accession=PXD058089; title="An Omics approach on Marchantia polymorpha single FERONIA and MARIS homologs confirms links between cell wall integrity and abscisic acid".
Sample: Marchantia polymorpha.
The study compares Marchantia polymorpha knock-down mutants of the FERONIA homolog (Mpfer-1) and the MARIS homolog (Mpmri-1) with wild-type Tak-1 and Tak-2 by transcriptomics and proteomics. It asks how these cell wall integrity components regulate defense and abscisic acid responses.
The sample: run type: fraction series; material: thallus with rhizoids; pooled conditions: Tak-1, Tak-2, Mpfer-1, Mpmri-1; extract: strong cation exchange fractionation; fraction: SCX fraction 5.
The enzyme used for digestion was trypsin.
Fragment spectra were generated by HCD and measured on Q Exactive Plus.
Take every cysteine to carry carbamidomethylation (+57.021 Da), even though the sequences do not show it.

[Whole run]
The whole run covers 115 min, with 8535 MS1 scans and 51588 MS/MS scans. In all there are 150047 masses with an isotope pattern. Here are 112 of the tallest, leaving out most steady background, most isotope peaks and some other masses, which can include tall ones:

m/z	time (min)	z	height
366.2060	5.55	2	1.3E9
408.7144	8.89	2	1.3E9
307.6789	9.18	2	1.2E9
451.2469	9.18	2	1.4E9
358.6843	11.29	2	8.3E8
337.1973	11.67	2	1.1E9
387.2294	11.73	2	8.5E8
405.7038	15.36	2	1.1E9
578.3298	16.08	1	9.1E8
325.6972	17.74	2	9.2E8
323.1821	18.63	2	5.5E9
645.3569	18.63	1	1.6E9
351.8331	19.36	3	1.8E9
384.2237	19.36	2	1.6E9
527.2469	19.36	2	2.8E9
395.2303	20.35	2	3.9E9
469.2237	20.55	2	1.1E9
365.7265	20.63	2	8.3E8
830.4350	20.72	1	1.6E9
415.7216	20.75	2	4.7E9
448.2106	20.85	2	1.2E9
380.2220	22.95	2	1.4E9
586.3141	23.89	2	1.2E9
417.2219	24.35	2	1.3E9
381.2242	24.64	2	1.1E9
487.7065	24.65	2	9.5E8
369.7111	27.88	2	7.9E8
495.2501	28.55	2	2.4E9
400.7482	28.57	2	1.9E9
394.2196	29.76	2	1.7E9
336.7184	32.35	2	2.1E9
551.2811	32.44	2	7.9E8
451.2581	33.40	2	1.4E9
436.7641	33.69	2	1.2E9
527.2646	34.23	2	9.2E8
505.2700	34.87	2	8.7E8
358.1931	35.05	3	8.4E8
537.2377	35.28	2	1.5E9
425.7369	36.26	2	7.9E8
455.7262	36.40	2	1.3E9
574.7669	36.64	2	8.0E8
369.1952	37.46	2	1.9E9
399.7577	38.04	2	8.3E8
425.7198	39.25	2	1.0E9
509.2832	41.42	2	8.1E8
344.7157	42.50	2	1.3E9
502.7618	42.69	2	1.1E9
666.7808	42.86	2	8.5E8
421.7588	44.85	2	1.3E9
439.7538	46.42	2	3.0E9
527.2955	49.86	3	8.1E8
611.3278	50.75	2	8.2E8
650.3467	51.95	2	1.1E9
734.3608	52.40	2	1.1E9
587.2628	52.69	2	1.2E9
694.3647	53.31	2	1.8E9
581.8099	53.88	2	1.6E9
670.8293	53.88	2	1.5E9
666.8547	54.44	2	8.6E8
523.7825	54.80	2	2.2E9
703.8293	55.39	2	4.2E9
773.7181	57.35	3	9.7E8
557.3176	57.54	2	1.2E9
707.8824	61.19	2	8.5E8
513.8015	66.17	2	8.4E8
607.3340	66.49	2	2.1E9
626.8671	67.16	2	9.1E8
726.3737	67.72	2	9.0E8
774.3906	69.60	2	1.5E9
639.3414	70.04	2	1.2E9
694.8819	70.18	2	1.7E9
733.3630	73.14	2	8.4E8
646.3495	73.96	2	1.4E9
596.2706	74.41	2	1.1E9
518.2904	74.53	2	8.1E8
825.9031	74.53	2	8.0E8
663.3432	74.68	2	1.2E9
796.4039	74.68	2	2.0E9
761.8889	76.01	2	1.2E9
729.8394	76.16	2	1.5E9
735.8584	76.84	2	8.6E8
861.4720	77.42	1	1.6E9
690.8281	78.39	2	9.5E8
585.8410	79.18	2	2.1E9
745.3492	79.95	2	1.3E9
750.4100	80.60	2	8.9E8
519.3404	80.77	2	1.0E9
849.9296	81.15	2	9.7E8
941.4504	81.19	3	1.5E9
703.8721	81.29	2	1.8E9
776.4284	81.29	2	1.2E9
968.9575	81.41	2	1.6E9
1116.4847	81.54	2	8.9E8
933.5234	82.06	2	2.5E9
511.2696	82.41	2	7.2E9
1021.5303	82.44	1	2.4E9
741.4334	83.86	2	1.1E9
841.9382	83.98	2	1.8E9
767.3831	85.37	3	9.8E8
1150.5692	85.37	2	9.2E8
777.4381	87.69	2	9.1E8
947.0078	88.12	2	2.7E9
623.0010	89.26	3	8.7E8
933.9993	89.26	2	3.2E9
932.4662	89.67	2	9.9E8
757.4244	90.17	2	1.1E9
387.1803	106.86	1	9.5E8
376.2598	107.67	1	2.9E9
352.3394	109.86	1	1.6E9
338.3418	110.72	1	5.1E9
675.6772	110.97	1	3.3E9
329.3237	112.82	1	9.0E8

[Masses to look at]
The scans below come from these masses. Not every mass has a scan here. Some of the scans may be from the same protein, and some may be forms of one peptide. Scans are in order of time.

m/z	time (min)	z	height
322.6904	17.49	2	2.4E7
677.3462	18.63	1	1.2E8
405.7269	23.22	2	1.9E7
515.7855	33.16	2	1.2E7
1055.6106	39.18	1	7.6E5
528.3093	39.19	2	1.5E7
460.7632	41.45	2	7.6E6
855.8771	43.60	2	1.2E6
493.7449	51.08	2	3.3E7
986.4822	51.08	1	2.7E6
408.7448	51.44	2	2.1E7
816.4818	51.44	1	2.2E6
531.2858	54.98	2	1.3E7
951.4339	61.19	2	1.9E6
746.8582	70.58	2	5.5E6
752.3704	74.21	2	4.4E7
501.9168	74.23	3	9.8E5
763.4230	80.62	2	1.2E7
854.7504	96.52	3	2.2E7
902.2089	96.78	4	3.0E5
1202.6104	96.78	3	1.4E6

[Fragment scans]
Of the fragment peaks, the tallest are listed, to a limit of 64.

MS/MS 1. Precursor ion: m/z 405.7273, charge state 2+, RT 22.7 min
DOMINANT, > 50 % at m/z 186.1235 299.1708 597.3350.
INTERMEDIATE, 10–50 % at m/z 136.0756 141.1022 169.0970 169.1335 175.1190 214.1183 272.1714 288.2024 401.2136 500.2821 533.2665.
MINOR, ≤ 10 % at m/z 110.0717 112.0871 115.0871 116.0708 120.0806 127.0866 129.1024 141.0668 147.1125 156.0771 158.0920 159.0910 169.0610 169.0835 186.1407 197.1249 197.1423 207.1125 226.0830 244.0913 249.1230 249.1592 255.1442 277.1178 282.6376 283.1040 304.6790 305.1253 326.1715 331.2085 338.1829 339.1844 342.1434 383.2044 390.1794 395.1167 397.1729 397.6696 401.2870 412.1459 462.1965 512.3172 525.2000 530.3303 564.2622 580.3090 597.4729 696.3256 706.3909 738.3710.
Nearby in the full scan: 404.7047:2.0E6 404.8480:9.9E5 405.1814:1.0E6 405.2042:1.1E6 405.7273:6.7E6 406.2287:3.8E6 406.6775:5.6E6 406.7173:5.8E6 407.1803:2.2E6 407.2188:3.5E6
Labelled peaks: 175.1190 is y1+, 272.1714 is y2+, 401.2136 is y3+, 500.2821 is y4+, 597.3350 is y5+, 299.1708 is y5++, 214.1183 is b2+, 158.0920 is y1-NH3+, 255.1442 is y2-NH3+, 383.2044 is y3-H2O+, 580.3090 is y5-NH3+, 186.1235 is a2+, 326.1715 is internal PVE, 112.0871 is R-NH3 immonium
Best match: NVPVEPR
Posterior probability: 99%
Other contenders: none close
From: Sulfate ABC transporter substrate-binding protein (Mp_4g19280, A0AAF6BBJ3)

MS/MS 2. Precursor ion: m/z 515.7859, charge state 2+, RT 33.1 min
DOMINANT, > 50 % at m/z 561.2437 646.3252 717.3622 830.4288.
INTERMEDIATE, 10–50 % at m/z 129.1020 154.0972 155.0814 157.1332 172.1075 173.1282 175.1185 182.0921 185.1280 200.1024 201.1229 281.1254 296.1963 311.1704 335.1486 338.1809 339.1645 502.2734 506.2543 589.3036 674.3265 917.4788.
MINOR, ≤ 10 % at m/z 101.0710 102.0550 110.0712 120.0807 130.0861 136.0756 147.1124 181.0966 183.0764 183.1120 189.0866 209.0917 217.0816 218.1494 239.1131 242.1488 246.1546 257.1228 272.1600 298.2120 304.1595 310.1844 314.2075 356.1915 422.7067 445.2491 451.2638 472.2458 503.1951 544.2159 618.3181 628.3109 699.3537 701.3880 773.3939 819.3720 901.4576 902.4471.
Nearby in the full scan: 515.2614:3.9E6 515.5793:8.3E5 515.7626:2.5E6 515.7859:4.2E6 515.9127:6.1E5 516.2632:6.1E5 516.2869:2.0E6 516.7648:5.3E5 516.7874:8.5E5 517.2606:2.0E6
Labelled peaks: 175.1185 is y1+, 246.1546 is y2+, 445.2491 is y4+, 502.2734 is y5+, 589.3036 is y6+, 646.3252 is y7+, 717.3622 is y8+, 917.4788 is y10+, 201.1229 is b2+, 314.2075 is b3+, 628.3109 is y7-H2O+, 699.3537 is y8-H2O+, 183.1120 is b2-H2O+, 296.1963 is b3-H2O+, 173.1282 is a2+, 157.1332 is internal LA-CO, 172.1075 is internal AQ-CO, 185.1280 is internal LA, 200.1024 is internal AQ, 242.1488 is internal LAG, 257.1228 is internal GAQ, 272.1600 is internal SLA, 101.0710 is Q immonium
Best match: LSLAGSGAQAR
Posterior probability: 99%
Other contenders: none close
From: Sulfate ABC transporter substrate-binding protein (Mp_4g19280, A0AAF6BBJ3)

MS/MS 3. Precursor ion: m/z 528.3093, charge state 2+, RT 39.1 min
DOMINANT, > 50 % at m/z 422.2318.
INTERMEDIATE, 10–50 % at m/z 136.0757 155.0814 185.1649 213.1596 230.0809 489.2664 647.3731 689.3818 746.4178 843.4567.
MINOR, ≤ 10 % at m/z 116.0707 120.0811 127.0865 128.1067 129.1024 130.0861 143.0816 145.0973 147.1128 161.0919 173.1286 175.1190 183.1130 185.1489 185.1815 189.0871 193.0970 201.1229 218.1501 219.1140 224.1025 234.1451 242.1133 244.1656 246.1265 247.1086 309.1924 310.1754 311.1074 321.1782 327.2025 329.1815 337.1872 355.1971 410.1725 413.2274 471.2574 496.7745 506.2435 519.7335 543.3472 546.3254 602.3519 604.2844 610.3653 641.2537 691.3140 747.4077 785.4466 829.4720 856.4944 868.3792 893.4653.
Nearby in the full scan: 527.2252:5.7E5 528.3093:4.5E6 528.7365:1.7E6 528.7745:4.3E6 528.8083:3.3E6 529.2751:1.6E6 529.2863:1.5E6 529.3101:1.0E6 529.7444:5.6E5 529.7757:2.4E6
Labelled peaks: 147.1128 is y1+, 234.1451 is y2+, 321.1782 is y3+, 489.2664 is y5+, 602.3519 is y6+, 689.3818 is y7+, 843.4567 is y9+, 422.2318 is y9++, 213.1596 is b2+, 129.1024 is y1-H2O+, 130.0861 is y1-NH3+, 471.2574 is y5-H2O+, 413.2274 is y9-H2O++, 185.1649 is a2+, 127.0865 is internal PG-CO, 155.0814 is internal PG, 173.1286 is internal SI-CO, 183.1130 is internal SI-H2O, 201.1229 is internal SI, 224.1025 is internal PGS-H2O, 242.1133 is internal PGS, 355.1971 is internal PGSI
Best match: IVPGSIPASSK
Posterior probability: 99%
Other contenders: none close
From: CBM20 domain-containing protein (Mp_1g09300, A0AAF6AN82)

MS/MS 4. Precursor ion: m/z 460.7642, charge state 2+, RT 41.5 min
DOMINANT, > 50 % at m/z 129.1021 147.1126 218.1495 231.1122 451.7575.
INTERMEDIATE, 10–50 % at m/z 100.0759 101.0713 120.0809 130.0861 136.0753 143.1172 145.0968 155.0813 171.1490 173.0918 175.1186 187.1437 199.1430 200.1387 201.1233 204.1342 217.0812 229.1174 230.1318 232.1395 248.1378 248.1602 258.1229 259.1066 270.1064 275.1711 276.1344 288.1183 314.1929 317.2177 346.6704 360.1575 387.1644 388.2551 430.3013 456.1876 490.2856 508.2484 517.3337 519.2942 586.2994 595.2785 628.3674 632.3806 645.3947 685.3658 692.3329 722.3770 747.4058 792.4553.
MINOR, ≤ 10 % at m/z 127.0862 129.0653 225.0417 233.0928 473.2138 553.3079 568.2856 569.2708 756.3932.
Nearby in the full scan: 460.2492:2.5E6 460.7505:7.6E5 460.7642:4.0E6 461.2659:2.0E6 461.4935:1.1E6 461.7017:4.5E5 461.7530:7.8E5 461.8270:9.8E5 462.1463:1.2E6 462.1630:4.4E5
Labelled peaks: 147.1126 is y1+, 218.1495 is y2+, 317.2177 is y3+, 430.3013 is y4+, 517.3337 is y5+, 645.3947 is y6+, 792.4553 is y7+, 276.1344 is b2+, 129.1021 is y1-H2O+, 130.0861 is y1-NH3+, 200.1387 is y2-H2O+, 201.1233 is y2-NH3+, 628.3674 is y6-NH3+, 314.1929 is y6-H2O++, 258.1229 is b2-H2O+, 259.1066 is b2-NH3+, 387.1644 is b3-NH3+, 473.2138 is b4-H2O+, 586.2994 is b5-H2O+, 685.3658 is b6-H2O+, 101.0713 is a1+, 248.1378 is a2+, 451.7575 is precursor-H2O++, 120.0809 is F immonium
Best match: QFQSLVAK
Posterior probability: 99%
Other contenders: none close
From: CBM20 domain-containing protein (Mp_1g09300, A0AAF6AN82)
Apparently also in the isolation window: ATDIMIAGK, charge 2, m/z 460.25; its peaks: 173.0918 is b2+, 204.1342 is y2+, 275.1711 is y3+, 288.1183 is b3+, 388.2551 is y4+, 519.2942 is y5+, 632.3806 is y6+, 747.4058 is y7+

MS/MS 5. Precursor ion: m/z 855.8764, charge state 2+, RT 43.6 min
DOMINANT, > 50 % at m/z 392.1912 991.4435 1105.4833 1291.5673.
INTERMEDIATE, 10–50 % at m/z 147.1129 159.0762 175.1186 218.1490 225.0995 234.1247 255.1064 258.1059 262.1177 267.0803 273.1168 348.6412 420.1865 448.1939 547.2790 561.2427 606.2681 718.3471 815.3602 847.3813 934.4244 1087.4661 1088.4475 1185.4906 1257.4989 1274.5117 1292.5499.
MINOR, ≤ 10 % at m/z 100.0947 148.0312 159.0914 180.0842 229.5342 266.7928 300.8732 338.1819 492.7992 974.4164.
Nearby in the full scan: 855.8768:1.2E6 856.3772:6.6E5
Labelled peaks: 147.1129 is y1+, 218.1490 is y2+, 547.2790 is y6+, 718.3471 is y8+, 847.3813 is y9+, 934.4244 is y10+, 991.4435 is y11+, 1105.4833 is y12+, 1291.5673 is y13+, 159.0762 is b2+, 273.1168 is b3+, 420.1865 is b4+, 606.2681 is b5+, 974.4164 is y11-NH3+, 1087.4661 is y12-H2O+, 1088.4475 is y12-NH3+, 255.1064 is b3-H2O+, 392.1912 is a4+, 234.1247 is internal NF-CO, 262.1177 is internal NF, 448.1939 is internal NFW, 159.0914 is W immonium
Best match: ASNFWNGSEGNGGNTAK
Posterior probability: 99%
Other contenders: none close
From: Sulfate ABC transporter substrate-binding protein (Mp_4g19280, A0AAF6BBJ3)

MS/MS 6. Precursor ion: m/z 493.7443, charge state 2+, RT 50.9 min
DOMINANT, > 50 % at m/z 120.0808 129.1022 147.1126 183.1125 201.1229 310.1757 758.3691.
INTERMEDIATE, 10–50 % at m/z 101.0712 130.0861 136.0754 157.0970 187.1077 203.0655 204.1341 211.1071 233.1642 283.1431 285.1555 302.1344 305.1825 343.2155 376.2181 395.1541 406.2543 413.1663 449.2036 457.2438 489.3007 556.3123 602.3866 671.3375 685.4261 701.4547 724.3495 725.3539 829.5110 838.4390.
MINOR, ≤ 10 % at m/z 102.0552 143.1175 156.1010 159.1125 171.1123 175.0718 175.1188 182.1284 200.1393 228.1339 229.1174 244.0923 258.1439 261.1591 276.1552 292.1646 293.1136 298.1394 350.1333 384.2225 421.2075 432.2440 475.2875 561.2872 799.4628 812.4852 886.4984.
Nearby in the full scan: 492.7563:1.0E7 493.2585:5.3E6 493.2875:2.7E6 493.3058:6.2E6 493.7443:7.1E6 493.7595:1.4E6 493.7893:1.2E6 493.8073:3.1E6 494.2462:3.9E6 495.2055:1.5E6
Labelled peaks: 147.1126 is y1+, 310.1757 is y2+, 457.2438 is y3+, 556.3123 is y4+, 671.3375 is y5+, 758.3691 is y6+, 229.1174 is b2+, 129.1022 is y1-H2O+, 130.0861 is y1-NH3+, 292.1646 is y2-H2O+, 211.1071 is b2-H2O+, 298.1394 is b3-H2O+, 413.1663 is b4-H2O+, 102.0552 is a1+, 201.1229 is a2+, 302.1344 is internal VSD, 449.2036 is internal SDVF, 120.0808 is F immonium, 136.0754 is Y immonium
Best match: EVSDVFYK
Posterior probability: 98%
Other contenders: none close
From: Sulfate ABC transporter substrate-binding protein (Mp_4g19280, A0AAF6BBJ3)
Apparently also in the isolation window: GVQVIIATGK, charge 2, m/z 493.31; its peaks: 157.0970 is b2+, 204.1341 is y2+, 285.1555 is b3+, 305.1825 is y3+, 376.2181 is y4+, 384.2225 is b4+, 489.3007 is y5+, 602.3866 is y6+, 701.4547 is y7+, 829.5110 is y8+

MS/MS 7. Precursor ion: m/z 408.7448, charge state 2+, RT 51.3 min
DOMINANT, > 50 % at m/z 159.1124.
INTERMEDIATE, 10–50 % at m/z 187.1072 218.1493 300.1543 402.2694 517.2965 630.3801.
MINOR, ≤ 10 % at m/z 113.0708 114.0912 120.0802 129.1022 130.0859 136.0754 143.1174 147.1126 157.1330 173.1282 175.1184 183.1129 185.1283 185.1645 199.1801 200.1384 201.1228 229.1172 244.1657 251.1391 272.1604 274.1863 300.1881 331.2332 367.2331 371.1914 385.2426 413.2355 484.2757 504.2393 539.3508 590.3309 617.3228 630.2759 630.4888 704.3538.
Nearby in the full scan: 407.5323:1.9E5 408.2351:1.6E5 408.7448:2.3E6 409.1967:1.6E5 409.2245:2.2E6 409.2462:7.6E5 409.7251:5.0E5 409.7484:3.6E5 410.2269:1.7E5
Labelled peaks: 147.1126 is y1+, 218.1493 is y2+, 331.2332 is y3+, 402.2694 is y4+, 517.2965 is y5+, 630.3801 is y6+, 187.1072 is b2+, 300.1881 is b3+, 129.1022 is y1-H2O+, 130.0859 is y1-NH3+, 200.1384 is y2-H2O+, 201.1228 is y2-NH3+, 385.2426 is y4-NH3+, 159.1124 is a2+, 157.1330 is internal AI-CO, 185.1283 is internal AI, 229.1172 is internal ID, 300.1543 is internal IDA, 371.1914 is internal DAIA, 413.2355 is internal IDAI
Best match: SVIDAIAK
Posterior probability: 99%
Other contenders: none close
From: CBM20 domain-containing protein (Mp_1g09300, A0AAF6AN82)

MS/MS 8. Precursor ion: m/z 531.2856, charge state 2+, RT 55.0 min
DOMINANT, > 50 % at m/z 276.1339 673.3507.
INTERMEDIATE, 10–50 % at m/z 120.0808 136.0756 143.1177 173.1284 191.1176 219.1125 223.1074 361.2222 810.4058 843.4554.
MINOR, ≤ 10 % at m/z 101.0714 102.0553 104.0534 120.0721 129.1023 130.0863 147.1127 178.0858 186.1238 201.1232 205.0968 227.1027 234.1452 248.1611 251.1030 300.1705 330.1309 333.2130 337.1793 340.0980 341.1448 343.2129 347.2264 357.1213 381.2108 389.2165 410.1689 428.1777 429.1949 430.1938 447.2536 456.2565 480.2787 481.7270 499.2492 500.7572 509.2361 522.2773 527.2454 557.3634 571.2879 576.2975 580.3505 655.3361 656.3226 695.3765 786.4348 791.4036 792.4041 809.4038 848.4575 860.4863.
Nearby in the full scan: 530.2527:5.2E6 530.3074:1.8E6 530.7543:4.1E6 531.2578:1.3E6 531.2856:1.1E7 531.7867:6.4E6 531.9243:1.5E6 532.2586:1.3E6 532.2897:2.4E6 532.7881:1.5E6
Labelled peaks: 147.1127 is y1+, 333.2130 is y3+, 447.2536 is y4+, 576.2975 is y5+, 673.3507 is y6+, 337.1793 is y6++, 786.4348 is y7+, 843.4554 is y8+, 219.1125 is b2+, 276.1339 is b3+, 389.2165 is b4+, 129.1023 is y1-H2O+, 130.0863 is y1-NH3+, 655.3361 is y6-H2O+, 656.3226 is y6-NH3+, 191.1176 is a2+, 361.2222 is a4+, 522.2773 is precursor-H2O++, 205.0968 is internal FG, 227.1027 is internal PE, 341.1448 is internal PEN, 428.1777 is internal PENS, 430.1938 is internal ENSV, 527.2454 is internal PENSV, 102.0553 is E immonium, 120.0808 is F immonium
Best match: AFGIPENSVK
Posterior probability: 99%
Other contenders: none close
From: CBM20 domain-containing protein (Mp_1g09300, A0AAF6AN82)

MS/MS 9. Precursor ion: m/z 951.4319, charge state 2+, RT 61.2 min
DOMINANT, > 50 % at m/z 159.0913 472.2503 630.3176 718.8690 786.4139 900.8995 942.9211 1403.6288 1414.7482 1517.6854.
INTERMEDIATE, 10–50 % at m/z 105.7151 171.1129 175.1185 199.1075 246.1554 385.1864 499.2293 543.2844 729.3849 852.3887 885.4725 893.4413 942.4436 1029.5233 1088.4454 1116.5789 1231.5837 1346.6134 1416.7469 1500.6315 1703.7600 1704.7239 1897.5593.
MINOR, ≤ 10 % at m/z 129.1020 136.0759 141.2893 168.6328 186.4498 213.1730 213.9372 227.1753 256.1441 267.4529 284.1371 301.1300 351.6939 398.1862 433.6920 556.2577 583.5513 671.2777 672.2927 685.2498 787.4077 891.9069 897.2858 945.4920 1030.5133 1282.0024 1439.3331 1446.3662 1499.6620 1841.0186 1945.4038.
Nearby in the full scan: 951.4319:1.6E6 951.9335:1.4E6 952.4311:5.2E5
Labelled peaks: 175.1185 is y1+, 472.2503 is y4+, 543.2844 is y5+, 630.3176 is y6+, 729.3849 is y7+, 786.4139 is y8+, 885.4725 is y9+, 1029.5233 is y11+, 1116.5789 is y12+, 1231.5837 is y13+, 1346.6134 is y14+, 1403.6288 is y15+, 1517.6854 is y16+, 1703.7600 is y17+, 852.3887 is y17++, 900.8995 is y18++, 199.1075 is b2+, 385.1864 is b3+, 499.2293 is b4+, 556.2577 is b5+, 671.2777 is b6+, 1499.6620 is y16-H2O+, 1500.6315 is y16-NH3+, 891.9069 is y18-H2O++, 171.1129 is a2+, 942.4436 is precursor-H2O++, 942.9211 is precursor-NH3++, 256.1441 is internal PW-CO, 284.1371 is internal PW, 301.1300 is internal WN, 159.0913 is W immonium
Best match: TPWNGDDSSGVGVSAPAER
Posterior probability: 99%
Other contenders: none close
From: Digalactosyldiacylglycerol synthase (AXG93_2381s1130, A0A176VP34)

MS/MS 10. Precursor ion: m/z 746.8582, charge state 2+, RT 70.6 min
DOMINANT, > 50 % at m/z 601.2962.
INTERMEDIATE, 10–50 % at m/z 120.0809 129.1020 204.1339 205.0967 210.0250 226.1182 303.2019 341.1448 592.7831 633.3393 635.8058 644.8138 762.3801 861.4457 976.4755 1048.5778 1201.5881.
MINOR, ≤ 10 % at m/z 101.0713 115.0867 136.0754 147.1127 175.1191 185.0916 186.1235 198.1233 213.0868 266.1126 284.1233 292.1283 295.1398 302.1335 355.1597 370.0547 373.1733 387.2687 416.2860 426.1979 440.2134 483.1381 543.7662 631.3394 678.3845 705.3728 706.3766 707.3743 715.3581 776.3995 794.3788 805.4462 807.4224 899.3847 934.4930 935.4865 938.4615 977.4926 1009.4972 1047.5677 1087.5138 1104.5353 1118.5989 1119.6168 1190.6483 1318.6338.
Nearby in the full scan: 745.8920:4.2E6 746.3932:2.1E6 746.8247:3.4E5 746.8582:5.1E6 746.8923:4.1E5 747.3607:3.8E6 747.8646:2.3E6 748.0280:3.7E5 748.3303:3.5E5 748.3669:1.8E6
Labelled peaks: 147.1127 is y1+, 204.1339 is y2+, 303.2019 is y3+, 416.2860 is y4+, 633.3393 is y6+, 762.3801 is y7+, 861.4457 is y8+, 976.4755 is y9+, 1104.5353 is y10+, 1201.5881 is y11+, 601.2962 is y11++, 644.8138 is y12++, 205.0967 is b2+, 292.1283 is b3+, 129.1020 is y1-H2O+, 186.1235 is y2-H2O+, 1087.5138 is y10-NH3+, 543.7662 is y10-H2O++, 592.7831 is y11-NH3++, 635.8058 is y12-H2O++, 899.3847 is b9-H2O+, 185.0916 is internal SP, 198.1233 is internal PQ-CO, 226.1182 is internal PQ, 341.1448 is internal PQD, 440.2134 is internal PQDV, 101.0713 is Q immonium, 120.0809 is F immonium
Best match: FGSPQDVEGCIVGK
Posterior probability: 99%
Other contenders: none close
From: CBM20 domain-containing protein (Mp_1g09300, A0AAF6AN82)

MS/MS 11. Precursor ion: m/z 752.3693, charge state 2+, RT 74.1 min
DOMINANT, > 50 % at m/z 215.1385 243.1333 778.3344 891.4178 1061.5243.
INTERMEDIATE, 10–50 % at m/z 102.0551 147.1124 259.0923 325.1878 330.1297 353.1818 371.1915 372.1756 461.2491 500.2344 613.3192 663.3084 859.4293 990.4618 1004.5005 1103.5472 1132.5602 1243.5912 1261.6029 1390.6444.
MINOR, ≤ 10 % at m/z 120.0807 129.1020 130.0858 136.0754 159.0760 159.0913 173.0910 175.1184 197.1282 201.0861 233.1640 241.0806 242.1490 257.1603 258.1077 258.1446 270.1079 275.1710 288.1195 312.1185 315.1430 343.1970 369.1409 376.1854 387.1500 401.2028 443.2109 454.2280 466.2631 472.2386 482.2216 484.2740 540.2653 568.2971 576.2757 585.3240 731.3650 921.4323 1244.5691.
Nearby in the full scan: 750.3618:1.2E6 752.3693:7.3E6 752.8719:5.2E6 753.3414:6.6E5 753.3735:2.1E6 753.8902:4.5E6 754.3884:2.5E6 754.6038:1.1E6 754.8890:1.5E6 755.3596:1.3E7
Labelled peaks: 147.1124 is y1+, 275.1710 is y2+, 461.2491 is y3+, 576.2757 is y4+, 663.3084 is y5+, 778.3344 is y6+, 891.4178 is y7+, 1004.5005 is y8+, 1061.5243 is y9+, 1132.5602 is y10+, 1261.6029 is y11+, 1390.6444 is y12+, 243.1333 is b2+, 372.1756 is b3+, 443.2109 is b4+, 500.2344 is b5+, 613.3192 is b6+, 129.1020 is y1-H2O+, 130.0858 is y1-NH3+, 257.1603 is y2-H2O+, 258.1446 is y2-NH3+, 1243.5912 is y11-H2O+, 1244.5691 is y11-NH3+, 482.2216 is b5-H2O+, 215.1385 is a2+, 472.2386 is a5+, 585.3240 is a6+, 173.0910 is internal EA-CO, 201.0861 is internal EA, 241.0806 is internal EE-H2O, 242.1490 is internal AGL, 258.1077 is internal EAG, 259.0923 is internal EE, 312.1185 is internal EEA-H2O, 315.1430 is internal WQ, 330.1297 is internal EEA, 371.1915 is internal EAGL, 387.1500 is internal EEAG, 102.0551 is E immonium, 159.0913 is W immonium
Best match: IEEAGLIDSDWQK
Posterior probability: 99%
Other contenders: none close
From: Sulfate ABC transporter substrate-binding protein (Mp_4g19280, A0AAF6BBJ3)

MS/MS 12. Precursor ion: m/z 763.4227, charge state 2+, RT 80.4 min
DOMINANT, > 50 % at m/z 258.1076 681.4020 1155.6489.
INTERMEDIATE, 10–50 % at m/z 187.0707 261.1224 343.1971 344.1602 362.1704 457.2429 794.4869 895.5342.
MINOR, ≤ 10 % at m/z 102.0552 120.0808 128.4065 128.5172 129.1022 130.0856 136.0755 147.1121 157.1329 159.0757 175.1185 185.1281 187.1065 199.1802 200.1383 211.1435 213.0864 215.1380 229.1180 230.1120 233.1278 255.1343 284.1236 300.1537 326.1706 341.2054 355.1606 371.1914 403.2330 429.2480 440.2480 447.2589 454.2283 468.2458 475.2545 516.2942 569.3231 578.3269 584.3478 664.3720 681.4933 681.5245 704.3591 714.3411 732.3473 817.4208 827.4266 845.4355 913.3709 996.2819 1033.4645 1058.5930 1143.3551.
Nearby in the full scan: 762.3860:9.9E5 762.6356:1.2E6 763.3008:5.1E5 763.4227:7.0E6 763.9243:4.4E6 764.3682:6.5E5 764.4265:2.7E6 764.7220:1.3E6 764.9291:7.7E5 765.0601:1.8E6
Labelled peaks: 175.1185 is y1+, 584.3478 is y5+, 681.4020 is y6+, 794.4869 is y7+, 895.5342 is y8+, 1058.5930 is y9+, 1155.6489 is y10+, 578.3269 is y10++, 187.0707 is b2+, 258.1076 is b3+, 371.1914 is b4+, 468.2458 is b5+, 732.3473 is b7+, 845.4355 is b8+, 664.3720 is y6-NH3+, 569.3231 is y10-H2O++, 714.3411 is b7-H2O+, 827.4266 is b8-H2O+, 159.0757 is a2+, 230.1120 is a3+, 343.1971 is a4+, 440.2480 is a5+, 704.3591 is a7+, 157.1329 is internal AL-CO, 185.1281 is internal AL, 211.1435 is internal LP, 215.1380 is internal TI, 233.1278 is internal PY-CO, 261.1224 is internal PY, 344.1602 is internal PYT-H2O, 362.1704 is internal PYT, 475.2545 is internal LPYT, 102.0552 is E immonium, 136.0755 is Y immonium
Best match: GEALPYTIPPVNVR
Posterior probability: 99%
Other contenders: none close
From: Sulfate ABC transporter substrate-binding protein (Mp_4g19280, A0AAF6BBJ3)

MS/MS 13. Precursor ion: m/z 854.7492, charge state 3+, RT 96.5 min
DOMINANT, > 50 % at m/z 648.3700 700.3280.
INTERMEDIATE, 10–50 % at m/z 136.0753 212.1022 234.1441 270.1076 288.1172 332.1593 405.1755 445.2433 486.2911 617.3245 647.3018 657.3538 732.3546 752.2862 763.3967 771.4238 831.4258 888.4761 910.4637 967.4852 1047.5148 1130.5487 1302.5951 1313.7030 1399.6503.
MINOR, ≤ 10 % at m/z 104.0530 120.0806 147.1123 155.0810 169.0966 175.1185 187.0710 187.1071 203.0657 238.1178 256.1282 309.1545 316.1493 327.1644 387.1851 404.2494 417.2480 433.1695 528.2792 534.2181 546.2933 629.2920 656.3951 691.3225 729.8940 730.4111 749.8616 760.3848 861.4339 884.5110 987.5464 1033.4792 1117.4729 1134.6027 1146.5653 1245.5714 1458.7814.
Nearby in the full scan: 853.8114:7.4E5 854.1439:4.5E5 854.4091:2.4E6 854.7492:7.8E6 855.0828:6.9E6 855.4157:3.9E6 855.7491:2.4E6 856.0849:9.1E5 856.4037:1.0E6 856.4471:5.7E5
Labelled peaks: 175.1185 is y1+, 617.3245 is y5+, 730.4111 is y6+, 888.4761 is y8+, 987.5464 is y9+, 1313.7030 is y13+, 657.3538 is y13++, 1130.5487 is y22++, 1117.4729 is b11+, 187.1071 is a2+, 104.0530 is M immonium
Best match: DVSGSEGWDALMPGTAVGTLVEVDR as its M+1 isotope
Posterior probability: 90%
Other contenders: none close
From: CBM20 domain-containing protein (Mp_1g09300, A0AAF6AN82)

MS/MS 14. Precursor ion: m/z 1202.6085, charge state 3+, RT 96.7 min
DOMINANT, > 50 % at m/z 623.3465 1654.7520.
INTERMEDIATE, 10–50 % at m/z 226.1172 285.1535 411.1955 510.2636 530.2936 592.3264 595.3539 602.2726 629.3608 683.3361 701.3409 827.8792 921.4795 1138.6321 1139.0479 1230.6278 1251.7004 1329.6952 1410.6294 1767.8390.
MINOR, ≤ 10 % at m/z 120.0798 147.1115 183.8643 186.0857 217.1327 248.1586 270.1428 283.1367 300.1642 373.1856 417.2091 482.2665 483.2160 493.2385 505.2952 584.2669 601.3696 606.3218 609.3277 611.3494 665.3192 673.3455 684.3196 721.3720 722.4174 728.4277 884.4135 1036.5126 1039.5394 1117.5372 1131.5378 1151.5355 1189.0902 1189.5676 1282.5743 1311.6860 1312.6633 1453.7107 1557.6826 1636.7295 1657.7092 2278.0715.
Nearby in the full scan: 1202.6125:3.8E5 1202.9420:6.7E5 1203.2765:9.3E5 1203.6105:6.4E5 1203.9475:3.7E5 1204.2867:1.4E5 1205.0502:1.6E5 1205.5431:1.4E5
Labelled peaks: 147.1115 is y1+, 248.1586 is y2+, 505.2952 is y5+, 592.3264 is y6+, 721.3720 is y7+, 921.4795 is y9+, 1036.5126 is y10+, 1151.5355 is y11+, 1282.5743 is y12+, 1410.6294 is y14+, 1654.7520 is y16+, 827.8792 is y16++, 1767.8390 is y17+, 884.4135 is y17++, 1139.0479 is y22++, 602.2726 is b6+, 701.3409 is b7+, 1117.5372 is b11+, 1230.6278 is b12+, 1329.6952 is b13+, 1636.7295 is y16-H2O+, 270.1428 is b3-H2O+, 584.2669 is b6-H2O+, 683.3361 is b7-H2O+, 684.3196 is b7-NH3+, 1311.6860 is b13-H2O+, 1312.6633 is b13-NH3+, 673.3455 is a7+, 186.0857 is internal QG, 226.1172 is internal PQ, 283.1367 is internal PQG, 285.1535 is internal QGV, 373.1856 is internal PFGA, 411.1955 is internal PQGQ, 417.2091 is internal PATF, 510.2636 is internal PQGQV, 530.2936 is internal PATFL, 623.3465 is internal PQGQVI, 629.3608 is internal PATFLV, 120.0798 is F immonium
Best match: VTSEQGVPATFLVPQGQVIPFGAMDDSIESSGLTK
Posterior probability: 99%
Other contenders: none close
From: CBM20 domain-containing protein (Mp_1g09300, A0AAF6AN82)

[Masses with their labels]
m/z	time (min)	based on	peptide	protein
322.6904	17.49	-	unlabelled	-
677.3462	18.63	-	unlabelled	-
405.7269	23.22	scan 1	NVPVEPR	Sulfate ABC transporter substrate-binding protein (A0AAF6BBJ3)
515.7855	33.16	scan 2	LSLAGSGAQAR	Sulfate ABC transporter substrate-binding protein (A0AAF6BBJ3)
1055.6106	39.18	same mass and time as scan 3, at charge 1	IVPGSIPASSK	CBM20 domain-containing protein (A0AAF6AN82)
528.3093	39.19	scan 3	IVPGSIPASSK	CBM20 domain-containing protein (A0AAF6AN82)
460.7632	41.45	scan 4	QFQSLVAK	CBM20 domain-containing protein (A0AAF6AN82)
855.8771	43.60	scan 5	ASNFWNGSEGNGGNTAK	Sulfate ABC transporter substrate-binding protein (A0AAF6BBJ3)
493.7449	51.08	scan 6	EVSDVFYK	Sulfate ABC transporter substrate-binding protein (A0AAF6BBJ3)
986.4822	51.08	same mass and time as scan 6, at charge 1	EVSDVFYK	Sulfate ABC transporter substrate-binding protein (A0AAF6BBJ3)
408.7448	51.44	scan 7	SVIDAIAK	CBM20 domain-containing protein (A0AAF6AN82)
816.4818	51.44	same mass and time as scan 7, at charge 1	SVIDAIAK	CBM20 domain-containing protein (A0AAF6AN82)
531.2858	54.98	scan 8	AFGIPENSVK	CBM20 domain-containing protein (A0AAF6AN82)
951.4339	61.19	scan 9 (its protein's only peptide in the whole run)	TPWNGDDSSGVGVSAPAER	Digalactosyldiacylglycerol synthase (A0A176VP34) (rests on one peptide)
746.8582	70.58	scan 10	FGSPQDVEGCIVGK	CBM20 domain-containing protein (A0AAF6AN82)
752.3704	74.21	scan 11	IEEAGLIDSDWQK	Sulfate ABC transporter substrate-binding protein (A0AAF6BBJ3)
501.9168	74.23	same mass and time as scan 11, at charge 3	IEEAGLIDSDWQK	Sulfate ABC transporter substrate-binding protein (A0AAF6BBJ3)
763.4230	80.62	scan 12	GEALPYTIPPVNVR	Sulfate ABC transporter substrate-binding protein (A0AAF6BBJ3)
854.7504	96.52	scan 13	DVSGSEGWDALMPGTAVGTLVEVDR as its M+1 isotope	CBM20 domain-containing protein (A0AAF6AN82)
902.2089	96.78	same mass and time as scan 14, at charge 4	VTSEQGVPATFLVPQGQVIPFGAMDDSIESSGLTK	CBM20 domain-containing protein (A0AAF6AN82)
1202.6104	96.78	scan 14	VTSEQGVPATFLVPQGQVIPFGAMDDSIESSGLTK	CBM20 domain-containing protein (A0AAF6AN82)

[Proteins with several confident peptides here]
- Scans 1, 2, 5, 6, 11 and 12: 6 peptides of Sulfate ABC transporter substrate-binding protein (Mp_4g19280, A0AAF6BBJ3). These scans cover residues 130-146, 190-200, 222-234, 314-320, 324-331 and 357-370 of its 469 residues.
- Scans 3, 4, 7, 8, 10, 13 and 14: 7 peptides of CBM20 domain-containing protein (Mp_1g09300, A0AAF6AN82). These scans cover residues 677-686, 714-749, 904-946, 976-983 and 1181-1194 of its 1205 residues.